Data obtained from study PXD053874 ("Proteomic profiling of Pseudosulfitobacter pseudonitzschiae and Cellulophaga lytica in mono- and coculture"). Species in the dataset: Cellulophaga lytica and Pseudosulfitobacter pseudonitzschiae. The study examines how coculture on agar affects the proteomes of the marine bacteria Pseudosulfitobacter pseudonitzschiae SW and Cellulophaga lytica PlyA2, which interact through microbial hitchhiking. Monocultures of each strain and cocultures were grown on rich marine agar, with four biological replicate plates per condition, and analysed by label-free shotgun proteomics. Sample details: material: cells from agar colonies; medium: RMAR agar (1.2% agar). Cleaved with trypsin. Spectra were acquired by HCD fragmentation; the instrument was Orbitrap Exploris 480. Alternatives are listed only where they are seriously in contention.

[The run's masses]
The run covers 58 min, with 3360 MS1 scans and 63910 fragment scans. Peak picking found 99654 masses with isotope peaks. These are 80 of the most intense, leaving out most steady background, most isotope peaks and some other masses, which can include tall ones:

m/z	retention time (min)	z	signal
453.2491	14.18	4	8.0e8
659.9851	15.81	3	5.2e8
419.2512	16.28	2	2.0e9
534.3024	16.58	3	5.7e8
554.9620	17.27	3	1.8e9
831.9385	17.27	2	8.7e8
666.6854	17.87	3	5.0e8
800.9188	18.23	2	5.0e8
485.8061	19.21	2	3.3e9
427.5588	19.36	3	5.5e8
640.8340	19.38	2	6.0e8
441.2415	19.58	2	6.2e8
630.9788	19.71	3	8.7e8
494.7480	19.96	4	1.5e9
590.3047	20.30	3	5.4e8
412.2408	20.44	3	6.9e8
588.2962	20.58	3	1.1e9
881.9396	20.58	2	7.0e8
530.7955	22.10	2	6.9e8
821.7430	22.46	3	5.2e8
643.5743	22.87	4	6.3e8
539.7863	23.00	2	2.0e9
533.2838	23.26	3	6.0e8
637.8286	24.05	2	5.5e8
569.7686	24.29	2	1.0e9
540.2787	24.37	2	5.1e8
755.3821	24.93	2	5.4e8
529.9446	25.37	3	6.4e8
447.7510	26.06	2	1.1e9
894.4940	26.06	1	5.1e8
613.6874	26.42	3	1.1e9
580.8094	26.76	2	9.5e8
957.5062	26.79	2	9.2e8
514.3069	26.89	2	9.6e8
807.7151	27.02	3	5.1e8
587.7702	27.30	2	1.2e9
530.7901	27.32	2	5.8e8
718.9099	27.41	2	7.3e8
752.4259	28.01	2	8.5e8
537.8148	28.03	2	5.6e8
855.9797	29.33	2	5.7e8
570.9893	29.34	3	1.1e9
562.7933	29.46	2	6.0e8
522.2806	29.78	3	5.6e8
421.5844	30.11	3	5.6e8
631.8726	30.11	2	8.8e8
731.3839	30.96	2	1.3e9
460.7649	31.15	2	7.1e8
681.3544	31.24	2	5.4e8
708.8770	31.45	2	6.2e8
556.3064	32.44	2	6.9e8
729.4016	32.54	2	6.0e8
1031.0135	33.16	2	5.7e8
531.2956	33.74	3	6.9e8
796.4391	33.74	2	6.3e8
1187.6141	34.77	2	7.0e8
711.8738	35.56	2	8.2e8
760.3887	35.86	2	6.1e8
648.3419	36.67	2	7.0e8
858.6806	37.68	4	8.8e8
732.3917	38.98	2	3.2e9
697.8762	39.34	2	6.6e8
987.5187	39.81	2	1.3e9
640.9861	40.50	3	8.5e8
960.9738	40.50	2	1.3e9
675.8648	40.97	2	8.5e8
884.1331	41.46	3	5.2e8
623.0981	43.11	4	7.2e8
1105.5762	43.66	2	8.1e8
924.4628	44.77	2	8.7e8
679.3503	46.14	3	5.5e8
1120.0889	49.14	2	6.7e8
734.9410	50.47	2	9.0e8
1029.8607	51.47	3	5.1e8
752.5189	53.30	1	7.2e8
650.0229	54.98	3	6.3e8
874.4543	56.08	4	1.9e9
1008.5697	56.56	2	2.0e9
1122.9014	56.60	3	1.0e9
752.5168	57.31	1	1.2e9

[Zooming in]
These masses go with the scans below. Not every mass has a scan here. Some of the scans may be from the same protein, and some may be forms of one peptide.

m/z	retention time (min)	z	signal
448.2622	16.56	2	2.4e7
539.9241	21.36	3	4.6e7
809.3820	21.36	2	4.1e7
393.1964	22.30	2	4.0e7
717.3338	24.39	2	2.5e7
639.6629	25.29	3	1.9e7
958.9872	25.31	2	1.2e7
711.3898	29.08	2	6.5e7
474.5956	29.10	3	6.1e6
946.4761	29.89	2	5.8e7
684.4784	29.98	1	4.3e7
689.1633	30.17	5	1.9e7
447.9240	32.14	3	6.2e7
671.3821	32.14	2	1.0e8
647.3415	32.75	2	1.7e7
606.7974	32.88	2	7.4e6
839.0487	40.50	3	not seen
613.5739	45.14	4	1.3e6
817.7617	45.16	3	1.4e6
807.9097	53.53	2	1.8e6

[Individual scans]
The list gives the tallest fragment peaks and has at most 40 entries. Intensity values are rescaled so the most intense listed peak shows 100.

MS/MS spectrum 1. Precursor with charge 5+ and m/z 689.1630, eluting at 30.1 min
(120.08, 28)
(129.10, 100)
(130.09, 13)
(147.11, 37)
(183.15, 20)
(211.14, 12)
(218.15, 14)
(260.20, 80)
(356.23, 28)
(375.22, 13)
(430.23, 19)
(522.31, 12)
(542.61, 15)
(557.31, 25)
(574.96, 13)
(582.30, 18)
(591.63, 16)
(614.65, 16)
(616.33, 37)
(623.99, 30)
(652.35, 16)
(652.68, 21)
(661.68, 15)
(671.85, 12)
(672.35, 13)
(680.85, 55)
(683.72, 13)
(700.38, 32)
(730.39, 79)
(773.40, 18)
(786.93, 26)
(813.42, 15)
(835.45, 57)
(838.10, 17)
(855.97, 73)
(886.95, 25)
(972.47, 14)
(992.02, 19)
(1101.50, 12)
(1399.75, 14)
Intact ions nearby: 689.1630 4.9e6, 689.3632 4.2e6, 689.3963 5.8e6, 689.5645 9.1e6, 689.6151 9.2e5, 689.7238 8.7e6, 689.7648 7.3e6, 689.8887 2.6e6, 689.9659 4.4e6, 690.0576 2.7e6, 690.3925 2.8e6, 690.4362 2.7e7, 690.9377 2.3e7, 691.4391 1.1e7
Hits: unidentified

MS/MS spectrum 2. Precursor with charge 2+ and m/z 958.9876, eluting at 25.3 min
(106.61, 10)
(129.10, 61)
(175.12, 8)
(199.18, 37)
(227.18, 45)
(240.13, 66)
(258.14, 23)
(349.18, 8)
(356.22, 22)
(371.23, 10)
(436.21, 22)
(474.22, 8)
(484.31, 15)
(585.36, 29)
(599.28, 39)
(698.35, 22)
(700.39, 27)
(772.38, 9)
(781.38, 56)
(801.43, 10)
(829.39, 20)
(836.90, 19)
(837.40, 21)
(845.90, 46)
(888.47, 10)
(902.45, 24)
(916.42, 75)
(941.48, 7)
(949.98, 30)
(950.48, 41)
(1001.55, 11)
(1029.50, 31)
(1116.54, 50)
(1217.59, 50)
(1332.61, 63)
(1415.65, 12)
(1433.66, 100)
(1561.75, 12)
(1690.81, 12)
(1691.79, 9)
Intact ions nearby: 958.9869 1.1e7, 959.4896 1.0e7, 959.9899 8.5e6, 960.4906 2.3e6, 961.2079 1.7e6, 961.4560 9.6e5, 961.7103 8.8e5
Hits:
- ILEKTDTSISMVYSSSR	very high, 99%
Identified fragments:
m/z 175.12: y(1)
m/z 199.18: a(2)
m/z 227.18: b(2)
m/z 240.13: internal EK-H2O
m/z 258.14: internal EK
m/z 349.18: y(3)
m/z 356.22: b(3)
m/z 371.23: internal LEK
m/z 436.21: y(4)
m/z 474.22: internal EKTD
m/z 484.31: b(4)
m/z 585.36: b(5)
m/z 599.28: y(5)
m/z 698.35: y(6)
m/z 700.39: b(6)
m/z 772.38: y(14)-H2O++
m/z 781.38: y(14)++
m/z 801.43: b(7)
m/z 829.39: y(7)
m/z 836.90: y(15)-H2O++
m/z 837.40: y(15)-H2O++ iso1
m/z 845.90: y(15)++
m/z 888.47: b(8)
m/z 902.45: y(16)++
m/z 916.42: y(8)
m/z 949.98: precursor-H2O++
m/z 950.48: precursor-H2O++ iso1
m/z 1001.55: b(9)
m/z 1029.50: y(9)
m/z 1116.54: y(10)
m/z 1217.59: y(11)
m/z 1332.61: y(12)
m/z 1415.65: y(13)-H2O
m/z 1433.66: y(13)
m/z 1561.75: y(14)
m/z 1690.81: y(15)

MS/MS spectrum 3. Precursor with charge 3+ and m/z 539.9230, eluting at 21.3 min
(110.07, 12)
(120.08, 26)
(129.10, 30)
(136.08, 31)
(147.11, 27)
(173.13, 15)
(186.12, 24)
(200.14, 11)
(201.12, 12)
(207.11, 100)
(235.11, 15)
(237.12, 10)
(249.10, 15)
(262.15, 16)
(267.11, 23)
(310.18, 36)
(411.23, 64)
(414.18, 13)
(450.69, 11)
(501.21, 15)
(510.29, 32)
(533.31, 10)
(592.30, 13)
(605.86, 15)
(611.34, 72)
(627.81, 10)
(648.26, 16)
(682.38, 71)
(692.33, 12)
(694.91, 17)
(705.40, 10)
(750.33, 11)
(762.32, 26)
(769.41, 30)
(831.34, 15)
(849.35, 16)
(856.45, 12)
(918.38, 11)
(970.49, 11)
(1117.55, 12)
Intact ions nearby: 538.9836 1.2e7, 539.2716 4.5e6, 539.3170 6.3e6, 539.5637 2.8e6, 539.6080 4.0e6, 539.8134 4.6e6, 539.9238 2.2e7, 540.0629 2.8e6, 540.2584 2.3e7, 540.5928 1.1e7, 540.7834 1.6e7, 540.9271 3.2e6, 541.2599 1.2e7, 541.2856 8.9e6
Hits:
- SFEHFNSSATVTYK	very high, 99%
Identified fragments:
m/z 110.07: immonium H
m/z 120.08: immonium F
m/z 129.10: y(1)-H2O
m/z 136.08: immonium Y
m/z 147.11: y(1)
m/z 173.13: internal TV-CO
m/z 201.12: internal TV
m/z 207.11: a(2)
m/z 235.11: b(2)
m/z 249.10: internal EH-H2O
m/z 267.11: internal EH
m/z 310.18: y(2)
m/z 411.23: y(3)
m/z 414.18: internal FEH
m/z 501.21: b(4)
m/z 510.29: y(4)
m/z 611.34: y(5)
m/z 627.81: y(11)++
m/z 682.38: y(6)
m/z 692.33: y(12)++
m/z 762.32: b(6)
m/z 769.41: y(7)
m/z 831.34: b(7)-H2O
m/z 849.35: b(7)
m/z 918.38: b(8)-H2O
m/z 970.49: y(9)
m/z 1117.55: y(10)

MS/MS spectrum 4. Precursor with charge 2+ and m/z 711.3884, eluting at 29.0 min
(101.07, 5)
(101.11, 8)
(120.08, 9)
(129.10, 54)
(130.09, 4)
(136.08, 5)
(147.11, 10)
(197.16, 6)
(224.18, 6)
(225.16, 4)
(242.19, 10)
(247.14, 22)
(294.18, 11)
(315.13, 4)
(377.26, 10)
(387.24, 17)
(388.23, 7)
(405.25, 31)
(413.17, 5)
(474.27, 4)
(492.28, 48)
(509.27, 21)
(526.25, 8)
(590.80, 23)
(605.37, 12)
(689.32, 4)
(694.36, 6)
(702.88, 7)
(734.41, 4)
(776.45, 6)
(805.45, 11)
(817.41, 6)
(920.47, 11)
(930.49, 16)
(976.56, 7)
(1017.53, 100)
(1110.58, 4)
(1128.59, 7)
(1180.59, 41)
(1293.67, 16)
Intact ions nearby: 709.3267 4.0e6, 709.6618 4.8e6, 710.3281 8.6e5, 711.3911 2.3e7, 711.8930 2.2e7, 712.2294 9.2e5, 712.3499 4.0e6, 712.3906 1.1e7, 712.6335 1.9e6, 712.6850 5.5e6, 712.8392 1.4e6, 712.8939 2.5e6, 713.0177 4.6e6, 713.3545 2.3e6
Hits:
- KLYPDAELPTFK	very high, 99%
Identified fragments:
m/z 101.11: a(1)
m/z 120.08: immonium F
m/z 129.10: y(1)-H2O
m/z 130.09: y(1)-NH3
m/z 136.08: immonium Y
m/z 147.11: y(1)
m/z 224.18: b(2)-H2O
m/z 225.16: b(2)-NH3
m/z 242.19: b(2)
m/z 294.18: y(2)
m/z 377.26: a(3)
m/z 387.24: b(3)-H2O
m/z 388.23: b(3)-NH3
m/z 405.25: b(3)
m/z 413.17: internal PDAE
m/z 474.27: y(4)-H2O
m/z 492.28: y(4)
m/z 509.27: y(9)++
m/z 526.25: internal PDAEL
m/z 590.80: y(10)++
m/z 605.37: y(5)
m/z 702.88: precursor-NH3++
m/z 734.41: y(6)
m/z 805.45: y(7)
m/z 817.41: b(7)
m/z 920.47: y(8)
m/z 930.49: b(8)
m/z 1017.53: y(9)
m/z 1110.58: b(10)-H2O
m/z 1128.59: b(10)
m/z 1180.59: y(10)
m/z 1293.67: y(11)

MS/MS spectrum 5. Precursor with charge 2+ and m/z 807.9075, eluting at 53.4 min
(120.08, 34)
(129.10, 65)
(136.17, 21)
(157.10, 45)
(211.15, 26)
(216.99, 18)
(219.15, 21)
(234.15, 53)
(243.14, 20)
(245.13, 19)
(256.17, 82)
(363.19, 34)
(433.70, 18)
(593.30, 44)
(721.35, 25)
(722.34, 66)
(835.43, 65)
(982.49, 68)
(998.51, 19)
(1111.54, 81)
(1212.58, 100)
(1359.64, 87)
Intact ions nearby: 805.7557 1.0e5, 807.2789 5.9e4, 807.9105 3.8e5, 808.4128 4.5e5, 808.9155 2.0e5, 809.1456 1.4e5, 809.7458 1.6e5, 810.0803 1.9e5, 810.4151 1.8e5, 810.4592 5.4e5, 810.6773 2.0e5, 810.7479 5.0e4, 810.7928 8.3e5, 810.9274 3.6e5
Hits:
- GVVFTEFLEMVESK	very high, 99%
Identified fragments:
m/z 120.08: immonium F
m/z 129.10: a(2)
m/z 157.10: b(2)
m/z 234.15: y(2)
m/z 243.14: internal LE
m/z 256.17: b(3)
m/z 363.19: y(3)
m/z 593.30: y(5)
m/z 721.35: y(12)-NH3++
m/z 722.34: y(6)
m/z 835.43: y(7)
m/z 982.49: y(8)
m/z 1111.54: y(9)
m/z 1212.58: y(10)

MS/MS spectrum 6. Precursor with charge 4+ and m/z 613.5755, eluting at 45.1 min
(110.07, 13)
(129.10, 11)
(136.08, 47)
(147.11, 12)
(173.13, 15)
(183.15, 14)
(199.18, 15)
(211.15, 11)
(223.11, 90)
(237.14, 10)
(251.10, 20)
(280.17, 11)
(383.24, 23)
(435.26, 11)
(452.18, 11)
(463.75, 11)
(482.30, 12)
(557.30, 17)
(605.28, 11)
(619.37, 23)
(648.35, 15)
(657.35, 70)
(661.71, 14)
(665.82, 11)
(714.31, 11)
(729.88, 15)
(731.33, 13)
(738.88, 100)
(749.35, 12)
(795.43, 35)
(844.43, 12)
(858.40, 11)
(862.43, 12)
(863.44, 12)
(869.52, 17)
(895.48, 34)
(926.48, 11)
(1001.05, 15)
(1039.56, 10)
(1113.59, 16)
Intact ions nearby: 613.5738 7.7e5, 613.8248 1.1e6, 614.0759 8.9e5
Hits:
- SYNSPLSLIYSIEDHIHVHVK	very high, 99%
Identified fragments:
m/z 110.07: immonium H
m/z 129.10: y(1)-H2O
m/z 136.08: immonium Y
m/z 147.11: y(1)
m/z 183.15: internal PL-CO
m/z 211.15: internal PL
m/z 223.11: a(2)
m/z 237.14: internal HV
m/z 251.10: b(2)
m/z 383.24: y(3)
m/z 435.26: y(7)++
m/z 452.18: b(4)
m/z 482.30: y(4)
m/z 557.30: y(9)++
m/z 619.37: y(5)
m/z 648.35: y(11)-H2O++
m/z 657.35: y(11)++
m/z 729.88: y(12)-H2O++
m/z 731.33: b(7)-H2O
m/z 738.88: y(12)++
m/z 749.35: b(7)
m/z 795.43: y(13)++
m/z 844.43: b(8)-H2O
m/z 862.43: b(8)
m/z 863.44: b(8) iso1
m/z 869.52: y(7)
m/z 895.48: y(15)++
m/z 1113.59: y(9)

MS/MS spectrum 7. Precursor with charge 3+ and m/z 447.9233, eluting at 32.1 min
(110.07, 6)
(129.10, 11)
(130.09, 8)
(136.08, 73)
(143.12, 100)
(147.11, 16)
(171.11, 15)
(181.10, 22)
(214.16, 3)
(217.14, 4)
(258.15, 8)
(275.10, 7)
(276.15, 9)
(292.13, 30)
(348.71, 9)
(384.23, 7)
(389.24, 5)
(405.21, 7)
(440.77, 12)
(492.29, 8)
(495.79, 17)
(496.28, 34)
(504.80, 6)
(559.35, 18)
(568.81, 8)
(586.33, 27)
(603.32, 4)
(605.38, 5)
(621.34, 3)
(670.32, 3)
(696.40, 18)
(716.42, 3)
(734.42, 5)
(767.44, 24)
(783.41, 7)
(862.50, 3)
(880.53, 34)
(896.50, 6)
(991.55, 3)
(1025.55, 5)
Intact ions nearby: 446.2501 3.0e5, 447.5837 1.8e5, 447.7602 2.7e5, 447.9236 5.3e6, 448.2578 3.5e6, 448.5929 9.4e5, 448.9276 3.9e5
Hits:
- GLYQLAHGLIEK	very high, 99%
Identified fragments:
m/z 110.07: immonium H
m/z 129.10: y(1)-H2O
m/z 130.09: y(1)-NH3
m/z 136.08: immonium Y
m/z 143.12: a(2)
m/z 147.11: y(1)
m/z 171.11: b(2)
m/z 258.15: y(2)-H2O
m/z 276.15: y(2)
m/z 292.13: internal YQ
m/z 348.71: y(6)++
m/z 384.23: y(7)++
m/z 389.24: y(3)
m/z 405.21: internal LYQ
m/z 440.77: y(8)++
m/z 495.79: y(9)-H2O++
m/z 496.28: y(9)-NH3++
m/z 504.80: y(9)++
m/z 559.35: y(5)
m/z 586.33: y(10)++
m/z 696.40: y(6)
m/z 767.44: y(7)
m/z 783.41: b(7)
m/z 880.53: y(8)

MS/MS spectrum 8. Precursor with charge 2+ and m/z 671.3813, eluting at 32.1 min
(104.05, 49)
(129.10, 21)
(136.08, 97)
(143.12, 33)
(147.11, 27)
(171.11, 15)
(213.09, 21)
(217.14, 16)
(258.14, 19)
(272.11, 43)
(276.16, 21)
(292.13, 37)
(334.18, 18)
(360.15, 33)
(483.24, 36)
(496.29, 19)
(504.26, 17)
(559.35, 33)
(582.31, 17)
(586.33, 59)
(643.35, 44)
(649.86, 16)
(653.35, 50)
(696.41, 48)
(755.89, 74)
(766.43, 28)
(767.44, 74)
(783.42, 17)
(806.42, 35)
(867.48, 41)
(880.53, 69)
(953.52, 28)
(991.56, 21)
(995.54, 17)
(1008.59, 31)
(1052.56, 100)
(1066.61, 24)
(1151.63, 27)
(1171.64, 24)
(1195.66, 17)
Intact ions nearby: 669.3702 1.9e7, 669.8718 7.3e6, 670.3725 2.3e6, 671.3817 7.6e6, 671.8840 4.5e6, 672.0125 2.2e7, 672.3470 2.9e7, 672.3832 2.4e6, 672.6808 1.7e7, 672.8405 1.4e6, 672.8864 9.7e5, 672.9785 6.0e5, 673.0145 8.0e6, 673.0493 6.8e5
Same neutral mass as scan 7, in a different charge state and at about the same time. Recurring here: scan 7's b(7), y(1), y(2), y(5), y(6), y(7), y(8) and y(10)++.
Hits:
- GLYQLAHGLIEK	very high, 99%
Identified fragments:
m/z 129.10: y(1)-H2O
m/z 136.08: immonium Y
m/z 143.12: a(2)
m/z 147.11: y(1)
m/z 171.11: b(2)
m/z 258.14: y(2)-H2O
m/z 276.16: y(2)
m/z 292.13: internal YQ
m/z 334.18: b(3)
m/z 496.29: y(9)-NH3++
m/z 559.35: y(5)
m/z 586.33: y(10)++
m/z 696.41: y(6)
m/z 767.44: y(7)
m/z 783.42: b(7)
m/z 880.53: y(8)
m/z 953.52: b(9)
m/z 991.56: y(9)-NH3
m/z 1008.59: y(9)
m/z 1066.61: b(10)
m/z 1171.64: y(10)
m/z 1195.66: b(11)
Probably mixed in: ASMITPDFVGQTIAVHNGR/3 at m/z 672.01, with y(4) 483.24, y(5) 582.31, y(6) 653.35, y(7) 766.43, y(8) 867.48, y(9) 995.54, y(10) 1052.56, y(11) 1151.63

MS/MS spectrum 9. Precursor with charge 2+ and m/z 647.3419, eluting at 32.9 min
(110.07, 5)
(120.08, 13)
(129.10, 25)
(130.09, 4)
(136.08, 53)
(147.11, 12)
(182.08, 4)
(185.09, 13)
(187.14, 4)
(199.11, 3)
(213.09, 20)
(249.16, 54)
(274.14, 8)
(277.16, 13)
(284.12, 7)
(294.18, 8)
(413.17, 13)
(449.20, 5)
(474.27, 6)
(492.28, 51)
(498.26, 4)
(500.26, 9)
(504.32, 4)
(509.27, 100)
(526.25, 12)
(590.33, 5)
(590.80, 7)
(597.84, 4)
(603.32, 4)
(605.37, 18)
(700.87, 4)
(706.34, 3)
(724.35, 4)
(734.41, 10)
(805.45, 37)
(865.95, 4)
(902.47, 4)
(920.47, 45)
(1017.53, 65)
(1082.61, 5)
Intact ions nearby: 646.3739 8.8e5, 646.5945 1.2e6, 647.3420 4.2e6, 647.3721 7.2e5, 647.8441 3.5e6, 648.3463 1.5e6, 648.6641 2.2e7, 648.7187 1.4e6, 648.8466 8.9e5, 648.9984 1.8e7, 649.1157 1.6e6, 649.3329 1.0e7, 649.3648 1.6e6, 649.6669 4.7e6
Relative to scan 4, this peptide measures about 128.09 Da lighter. Shared peaks include that scan's y(4), y(5), y(6), y(7), y(8), y(9), y(9)++ and y(10)++. Moved by the same mass: scan 4's b(3) to 277.16 (b(2) here).
Hits:
- LYPDAELPTFK	very high, 99%
Identified fragments:
m/z 120.08: immonium F
m/z 129.10: y(1)-H2O
m/z 130.09: y(1)-NH3
m/z 136.08: immonium Y
m/z 147.11: y(1)
m/z 185.09: internal PD-CO
m/z 199.11: internal PT
m/z 213.09: internal PD
m/z 249.16: a(2)
m/z 277.16: b(2)
m/z 284.12: internal PDA
m/z 294.18: y(2)
m/z 413.17: internal PDAE
m/z 474.27: y(4)-H2O
m/z 492.28: y(4)
m/z 500.26: y(9)-H2O++
m/z 509.27: y(9)++
m/z 526.25: internal PDAEL
m/z 590.80: y(10)++
m/z 605.37: y(5)
m/z 734.41: y(6)
m/z 805.45: y(7)
m/z 902.47: y(8)-H2O
m/z 920.47: y(8)
m/z 1017.53: y(9)

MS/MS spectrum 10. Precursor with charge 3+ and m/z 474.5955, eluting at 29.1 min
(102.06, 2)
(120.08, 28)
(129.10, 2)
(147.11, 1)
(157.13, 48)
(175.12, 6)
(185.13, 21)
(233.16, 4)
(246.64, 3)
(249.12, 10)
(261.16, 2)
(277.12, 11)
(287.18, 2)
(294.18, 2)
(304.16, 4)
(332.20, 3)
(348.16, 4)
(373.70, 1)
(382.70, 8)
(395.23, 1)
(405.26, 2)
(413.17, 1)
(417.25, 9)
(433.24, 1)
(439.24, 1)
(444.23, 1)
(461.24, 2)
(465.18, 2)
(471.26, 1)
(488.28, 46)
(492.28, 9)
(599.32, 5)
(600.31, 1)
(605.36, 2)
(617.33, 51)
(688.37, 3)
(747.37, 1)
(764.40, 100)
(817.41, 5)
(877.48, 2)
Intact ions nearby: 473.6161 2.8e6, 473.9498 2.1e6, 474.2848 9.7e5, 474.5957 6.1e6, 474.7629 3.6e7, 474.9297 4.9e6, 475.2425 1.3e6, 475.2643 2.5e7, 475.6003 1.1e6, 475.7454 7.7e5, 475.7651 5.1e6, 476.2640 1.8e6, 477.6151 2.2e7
Same neutral mass as scan 4, in a different charge state and at about the same time. Shared peaks include that scan's b(7), y(1), y(2), y(4) and y(5).
Hits:
- KLYPDAELPTFK	very high, 99%
Identified fragments:
m/z 102.06: immonium E
m/z 120.08: immonium F
m/z 129.10: y(1)-H2O
m/z 147.11: y(1)
m/z 246.64: y(4)++
m/z 294.18: y(2)
m/z 395.23: y(3)
m/z 413.17: internal PDAE
m/z 492.28: y(4)
m/z 599.32: b(5)-H2O
m/z 600.31: b(5)-NH3
m/z 605.36: y(5)
m/z 617.33: b(5)
m/z 688.37: b(6)
m/z 817.41: b(7)

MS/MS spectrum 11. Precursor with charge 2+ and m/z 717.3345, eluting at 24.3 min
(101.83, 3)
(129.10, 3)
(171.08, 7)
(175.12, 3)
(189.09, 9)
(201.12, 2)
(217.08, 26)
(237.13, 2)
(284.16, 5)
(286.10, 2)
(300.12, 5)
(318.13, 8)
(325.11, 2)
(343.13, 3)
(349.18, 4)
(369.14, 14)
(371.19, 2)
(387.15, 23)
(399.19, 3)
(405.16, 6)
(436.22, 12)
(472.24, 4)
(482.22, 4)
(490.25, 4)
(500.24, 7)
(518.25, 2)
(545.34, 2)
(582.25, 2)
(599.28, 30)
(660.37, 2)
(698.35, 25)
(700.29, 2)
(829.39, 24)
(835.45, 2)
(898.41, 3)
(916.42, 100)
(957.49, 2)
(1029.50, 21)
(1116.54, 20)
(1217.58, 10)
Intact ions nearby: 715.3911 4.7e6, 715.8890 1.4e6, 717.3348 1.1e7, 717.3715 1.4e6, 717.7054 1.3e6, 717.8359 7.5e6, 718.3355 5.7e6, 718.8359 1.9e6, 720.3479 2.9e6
Relative to scan 2, the neutral mass is about 483.31 Da lighter. Recurring here: that scan's y(4), y(5), y(6), y(7), y(8), y(9), y(10) and y(11). Moved by the same mass: that scan's b(6) to 217.08 (b(2) here), b(7) to 318.13 (b(3) here), b(8) to 405.16 (b(4) here), b(9) to 518.25 (b(5) here).
Hits:
- TDTSISMVYSSSR	very high, 99%
Identified fragments:
m/z 175.12: y(1)
m/z 189.09: a(2)
m/z 201.12: internal SI
m/z 217.08: b(2)
m/z 300.12: b(3)-H2O
m/z 318.13: b(3)
m/z 349.18: y(3)
m/z 387.15: b(4)-H2O
m/z 405.16: b(4)
m/z 436.22: y(4)
m/z 490.25: a(5)
m/z 500.24: b(5)-H2O
m/z 518.25: b(5)
m/z 582.25: y(5)-NH3
m/z 599.28: y(5)
m/z 698.35: y(6)
m/z 829.39: y(7)
m/z 898.41: y(8)-H2O
m/z 916.42: y(8)
m/z 1029.50: y(9)
m/z 1116.54: y(10)
m/z 1217.58: y(11)

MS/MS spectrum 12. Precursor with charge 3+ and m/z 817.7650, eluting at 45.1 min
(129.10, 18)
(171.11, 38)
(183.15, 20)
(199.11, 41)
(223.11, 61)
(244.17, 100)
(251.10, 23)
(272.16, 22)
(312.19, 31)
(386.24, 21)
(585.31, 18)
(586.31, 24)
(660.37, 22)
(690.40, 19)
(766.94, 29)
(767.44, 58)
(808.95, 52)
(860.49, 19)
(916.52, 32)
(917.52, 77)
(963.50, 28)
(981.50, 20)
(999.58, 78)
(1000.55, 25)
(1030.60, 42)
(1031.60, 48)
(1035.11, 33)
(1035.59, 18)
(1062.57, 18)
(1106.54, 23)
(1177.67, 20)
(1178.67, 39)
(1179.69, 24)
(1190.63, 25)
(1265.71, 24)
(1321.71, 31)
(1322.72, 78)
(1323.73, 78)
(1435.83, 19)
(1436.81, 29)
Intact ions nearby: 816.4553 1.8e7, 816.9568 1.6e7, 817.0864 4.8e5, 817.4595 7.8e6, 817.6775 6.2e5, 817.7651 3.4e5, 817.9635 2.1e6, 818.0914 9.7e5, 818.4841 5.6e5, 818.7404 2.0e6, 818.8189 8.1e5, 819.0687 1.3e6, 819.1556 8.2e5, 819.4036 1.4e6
Hits:
- SYNSPLSLIYSIEDHIHVHVK	low, 60%
Identified fragments:
m/z 129.10: y(1)-H2O
m/z 223.11: a(2)
m/z 251.10: b(2)
m/z 1000.55: y(17)++

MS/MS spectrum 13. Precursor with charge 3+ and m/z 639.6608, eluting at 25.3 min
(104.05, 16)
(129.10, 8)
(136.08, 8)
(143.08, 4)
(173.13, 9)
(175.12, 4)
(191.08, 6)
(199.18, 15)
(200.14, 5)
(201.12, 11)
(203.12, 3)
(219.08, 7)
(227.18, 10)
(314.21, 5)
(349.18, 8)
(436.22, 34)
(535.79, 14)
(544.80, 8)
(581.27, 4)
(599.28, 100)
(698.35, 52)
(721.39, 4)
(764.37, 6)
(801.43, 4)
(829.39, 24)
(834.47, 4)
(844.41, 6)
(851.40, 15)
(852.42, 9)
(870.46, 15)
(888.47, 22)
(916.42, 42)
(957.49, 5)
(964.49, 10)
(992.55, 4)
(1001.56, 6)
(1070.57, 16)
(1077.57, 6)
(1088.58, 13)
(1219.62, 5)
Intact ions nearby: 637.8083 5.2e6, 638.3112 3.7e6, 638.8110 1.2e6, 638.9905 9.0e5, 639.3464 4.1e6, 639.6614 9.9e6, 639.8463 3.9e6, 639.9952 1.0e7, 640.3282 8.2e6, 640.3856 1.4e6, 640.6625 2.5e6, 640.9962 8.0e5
Same neutral mass as scan 2, at another charge and at about the same time. The peaks in common include scan 2's b(9), y(1), y(3), y(4), y(5), y(6), y(7) and y(8).
Hits:
- ILEKTDTSISMVYSSSR	very high, 99%
Identified fragments:
m/z 104.05: immonium M
m/z 136.08: immonium Y
m/z 173.13: internal SI-CO
m/z 175.12: y(1)
m/z 191.08: internal SM-CO
m/z 199.18: a(2)
m/z 201.12: internal SI
m/z 219.08: internal SM
m/z 227.18: b(2)
m/z 349.18: y(3)
m/z 436.22: y(4)
m/z 535.79: b(10)-H2O++
m/z 544.80: b(10)++
m/z 581.27: y(5)-H2O
m/z 599.28: y(5)
m/z 698.35: y(6)
m/z 801.43: b(7)
m/z 829.39: y(7)
m/z 870.46: b(8)-H2O
m/z 888.47: b(8)
m/z 916.42: y(8)
m/z 1001.56: b(9)
m/z 1070.57: b(10)-H2O
m/z 1088.58: b(10)
m/z 1219.62: b(11)

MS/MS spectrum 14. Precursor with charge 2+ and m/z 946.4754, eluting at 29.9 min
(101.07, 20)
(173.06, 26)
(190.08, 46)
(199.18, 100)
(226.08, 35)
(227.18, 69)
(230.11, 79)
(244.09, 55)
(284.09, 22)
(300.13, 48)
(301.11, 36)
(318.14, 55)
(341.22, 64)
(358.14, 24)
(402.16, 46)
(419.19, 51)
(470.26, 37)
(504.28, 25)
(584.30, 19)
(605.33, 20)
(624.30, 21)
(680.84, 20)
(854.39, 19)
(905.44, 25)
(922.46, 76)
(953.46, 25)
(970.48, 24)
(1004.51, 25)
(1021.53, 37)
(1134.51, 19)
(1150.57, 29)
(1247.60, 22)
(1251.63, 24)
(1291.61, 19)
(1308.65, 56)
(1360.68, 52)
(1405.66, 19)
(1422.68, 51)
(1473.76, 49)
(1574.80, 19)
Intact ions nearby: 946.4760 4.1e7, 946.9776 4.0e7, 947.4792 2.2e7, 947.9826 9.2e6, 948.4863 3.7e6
Hits:
- LLNENGTEVKFDITQNG	very high, 99%
Identified fragments:
m/z 101.07: immonium Q
m/z 173.06: y(2)-NH3
m/z 190.08: y(2)
m/z 199.18: a(2)
m/z 226.08: internal NE-H2O
m/z 227.18: b(2)
m/z 230.11: internal TQ
m/z 244.09: internal NE
m/z 300.13: y(3)-H2O
m/z 301.11: y(3)-NH3
m/z 318.14: y(3)
m/z 341.22: b(3)
m/z 358.14: internal NEN
m/z 402.16: y(4)-NH3
m/z 419.19: y(4)
m/z 470.26: b(4)
m/z 504.28: internal EVKF
m/z 584.30: b(5)
m/z 624.30: b(6)-NH3
m/z 680.84: b(12)++
m/z 854.39: b(8)-NH3
m/z 905.44: y(8)-NH3
m/z 922.46: y(8)
m/z 953.46: b(9)-NH3
m/z 970.48: b(9)
m/z 1004.51: y(9)-NH3
m/z 1021.53: y(9)
m/z 1150.57: y(10)
m/z 1251.63: y(11)
m/z 1291.61: y(12)-NH3
m/z 1308.65: y(12)
m/z 1360.68: b(12)
m/z 1405.66: y(13)-NH3
m/z 1422.68: y(13)
m/z 1473.76: b(13)
m/z 1574.80: b(14)

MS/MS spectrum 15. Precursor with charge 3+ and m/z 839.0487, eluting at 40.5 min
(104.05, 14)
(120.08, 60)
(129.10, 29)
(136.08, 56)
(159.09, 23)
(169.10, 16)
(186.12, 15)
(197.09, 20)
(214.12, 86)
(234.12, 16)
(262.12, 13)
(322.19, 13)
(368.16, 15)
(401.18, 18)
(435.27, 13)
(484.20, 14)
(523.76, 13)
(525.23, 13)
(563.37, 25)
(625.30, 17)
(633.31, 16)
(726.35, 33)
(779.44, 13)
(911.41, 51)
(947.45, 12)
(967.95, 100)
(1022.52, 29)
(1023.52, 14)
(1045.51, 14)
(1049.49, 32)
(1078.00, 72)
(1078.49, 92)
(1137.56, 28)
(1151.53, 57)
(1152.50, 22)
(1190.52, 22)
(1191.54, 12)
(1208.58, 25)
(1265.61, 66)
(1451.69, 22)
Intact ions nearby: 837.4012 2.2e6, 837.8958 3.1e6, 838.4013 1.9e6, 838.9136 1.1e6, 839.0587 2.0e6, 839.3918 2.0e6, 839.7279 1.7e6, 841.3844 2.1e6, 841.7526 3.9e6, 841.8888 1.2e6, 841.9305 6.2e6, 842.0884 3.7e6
Hits: not identified

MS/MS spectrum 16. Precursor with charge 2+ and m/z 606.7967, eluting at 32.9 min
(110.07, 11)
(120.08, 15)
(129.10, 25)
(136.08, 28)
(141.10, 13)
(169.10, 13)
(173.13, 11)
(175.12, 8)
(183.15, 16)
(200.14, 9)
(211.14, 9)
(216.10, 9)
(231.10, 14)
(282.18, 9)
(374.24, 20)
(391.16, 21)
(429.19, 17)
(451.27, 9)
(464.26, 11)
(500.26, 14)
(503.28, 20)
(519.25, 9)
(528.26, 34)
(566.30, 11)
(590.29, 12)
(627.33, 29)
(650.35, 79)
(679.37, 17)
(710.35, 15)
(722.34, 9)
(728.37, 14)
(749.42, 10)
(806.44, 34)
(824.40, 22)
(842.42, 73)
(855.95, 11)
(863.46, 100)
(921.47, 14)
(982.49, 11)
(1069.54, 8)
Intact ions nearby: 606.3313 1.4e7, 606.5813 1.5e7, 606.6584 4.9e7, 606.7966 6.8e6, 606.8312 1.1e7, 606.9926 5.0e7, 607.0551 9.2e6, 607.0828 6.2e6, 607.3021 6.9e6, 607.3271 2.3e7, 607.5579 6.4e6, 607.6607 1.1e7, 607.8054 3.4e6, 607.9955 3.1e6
Hits:
- TEFLEMVESK	low, 40%
Identified fragments:
m/z 120.08: immonium F
m/z 129.10: y(1)-H2O
m/z 231.10: b(2)
m/z 722.34: y(6)
m/z 982.49: y(8)

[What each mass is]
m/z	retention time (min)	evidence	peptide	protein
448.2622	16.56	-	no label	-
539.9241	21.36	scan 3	SFEHFNSSATVTYK	Heme NO binding domain protein (F0RGN9)
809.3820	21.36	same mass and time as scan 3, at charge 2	SFEHFNSSATVTYK	Heme NO binding domain protein (F0RGN9)
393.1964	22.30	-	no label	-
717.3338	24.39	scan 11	TDTSISMVYSSSR	Heme NO binding domain protein (F0RGN9)
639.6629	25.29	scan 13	ILEKTDTSISMVYSSSR	Heme NO binding domain protein (F0RGN9)
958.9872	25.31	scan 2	ILEKTDTSISMVYSSSR	Heme NO binding domain protein (F0RGN9)
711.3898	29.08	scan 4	KLYPDAELPTFK	Heme NO binding domain protein (F0RGN9)
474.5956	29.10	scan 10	KLYPDAELPTFK	Heme NO binding domain protein (F0RGN9)
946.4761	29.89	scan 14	LLNENGTEVKFDITQNG	Heme NO binding domain protein (F0RGN9)
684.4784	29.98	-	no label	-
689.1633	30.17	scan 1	no label	-
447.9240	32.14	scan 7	GLYQLAHGLIEK	Heme NO binding domain protein (F0RGN9)
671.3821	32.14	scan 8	GLYQLAHGLIEK	Heme NO binding domain protein (F0RGN9)
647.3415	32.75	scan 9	LYPDAELPTFK	Heme NO binding domain protein (F0RGN9)
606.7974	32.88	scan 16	TEFLEMVESK (only a guess)	Heme NO binding domain protein (F0RGN9), if the peptide is right
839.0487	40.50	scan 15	no label	-
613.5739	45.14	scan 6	SYNSPLSLIYSIEDHIHVHVK	Heme NO binding domain protein (F0RGN9)
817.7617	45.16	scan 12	SYNSPLSLIYSIEDHIHVHVK (uncertain)	Heme NO binding domain protein (F0RGN9), if the peptide is right
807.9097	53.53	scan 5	GVVFTEFLEMVESK	Heme NO binding domain protein (F0RGN9)

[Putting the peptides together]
- Scans 2, 3, 4, 5, 6, 7, 8, 9, 10, 11, 13 and 14: 9 peptides of Heme NO binding domain protein (Celly_1240, F0RGN9). These scans cover residues 3-16 and 88-180 of its 180 residues. Scans 12 and 16 may belong here too.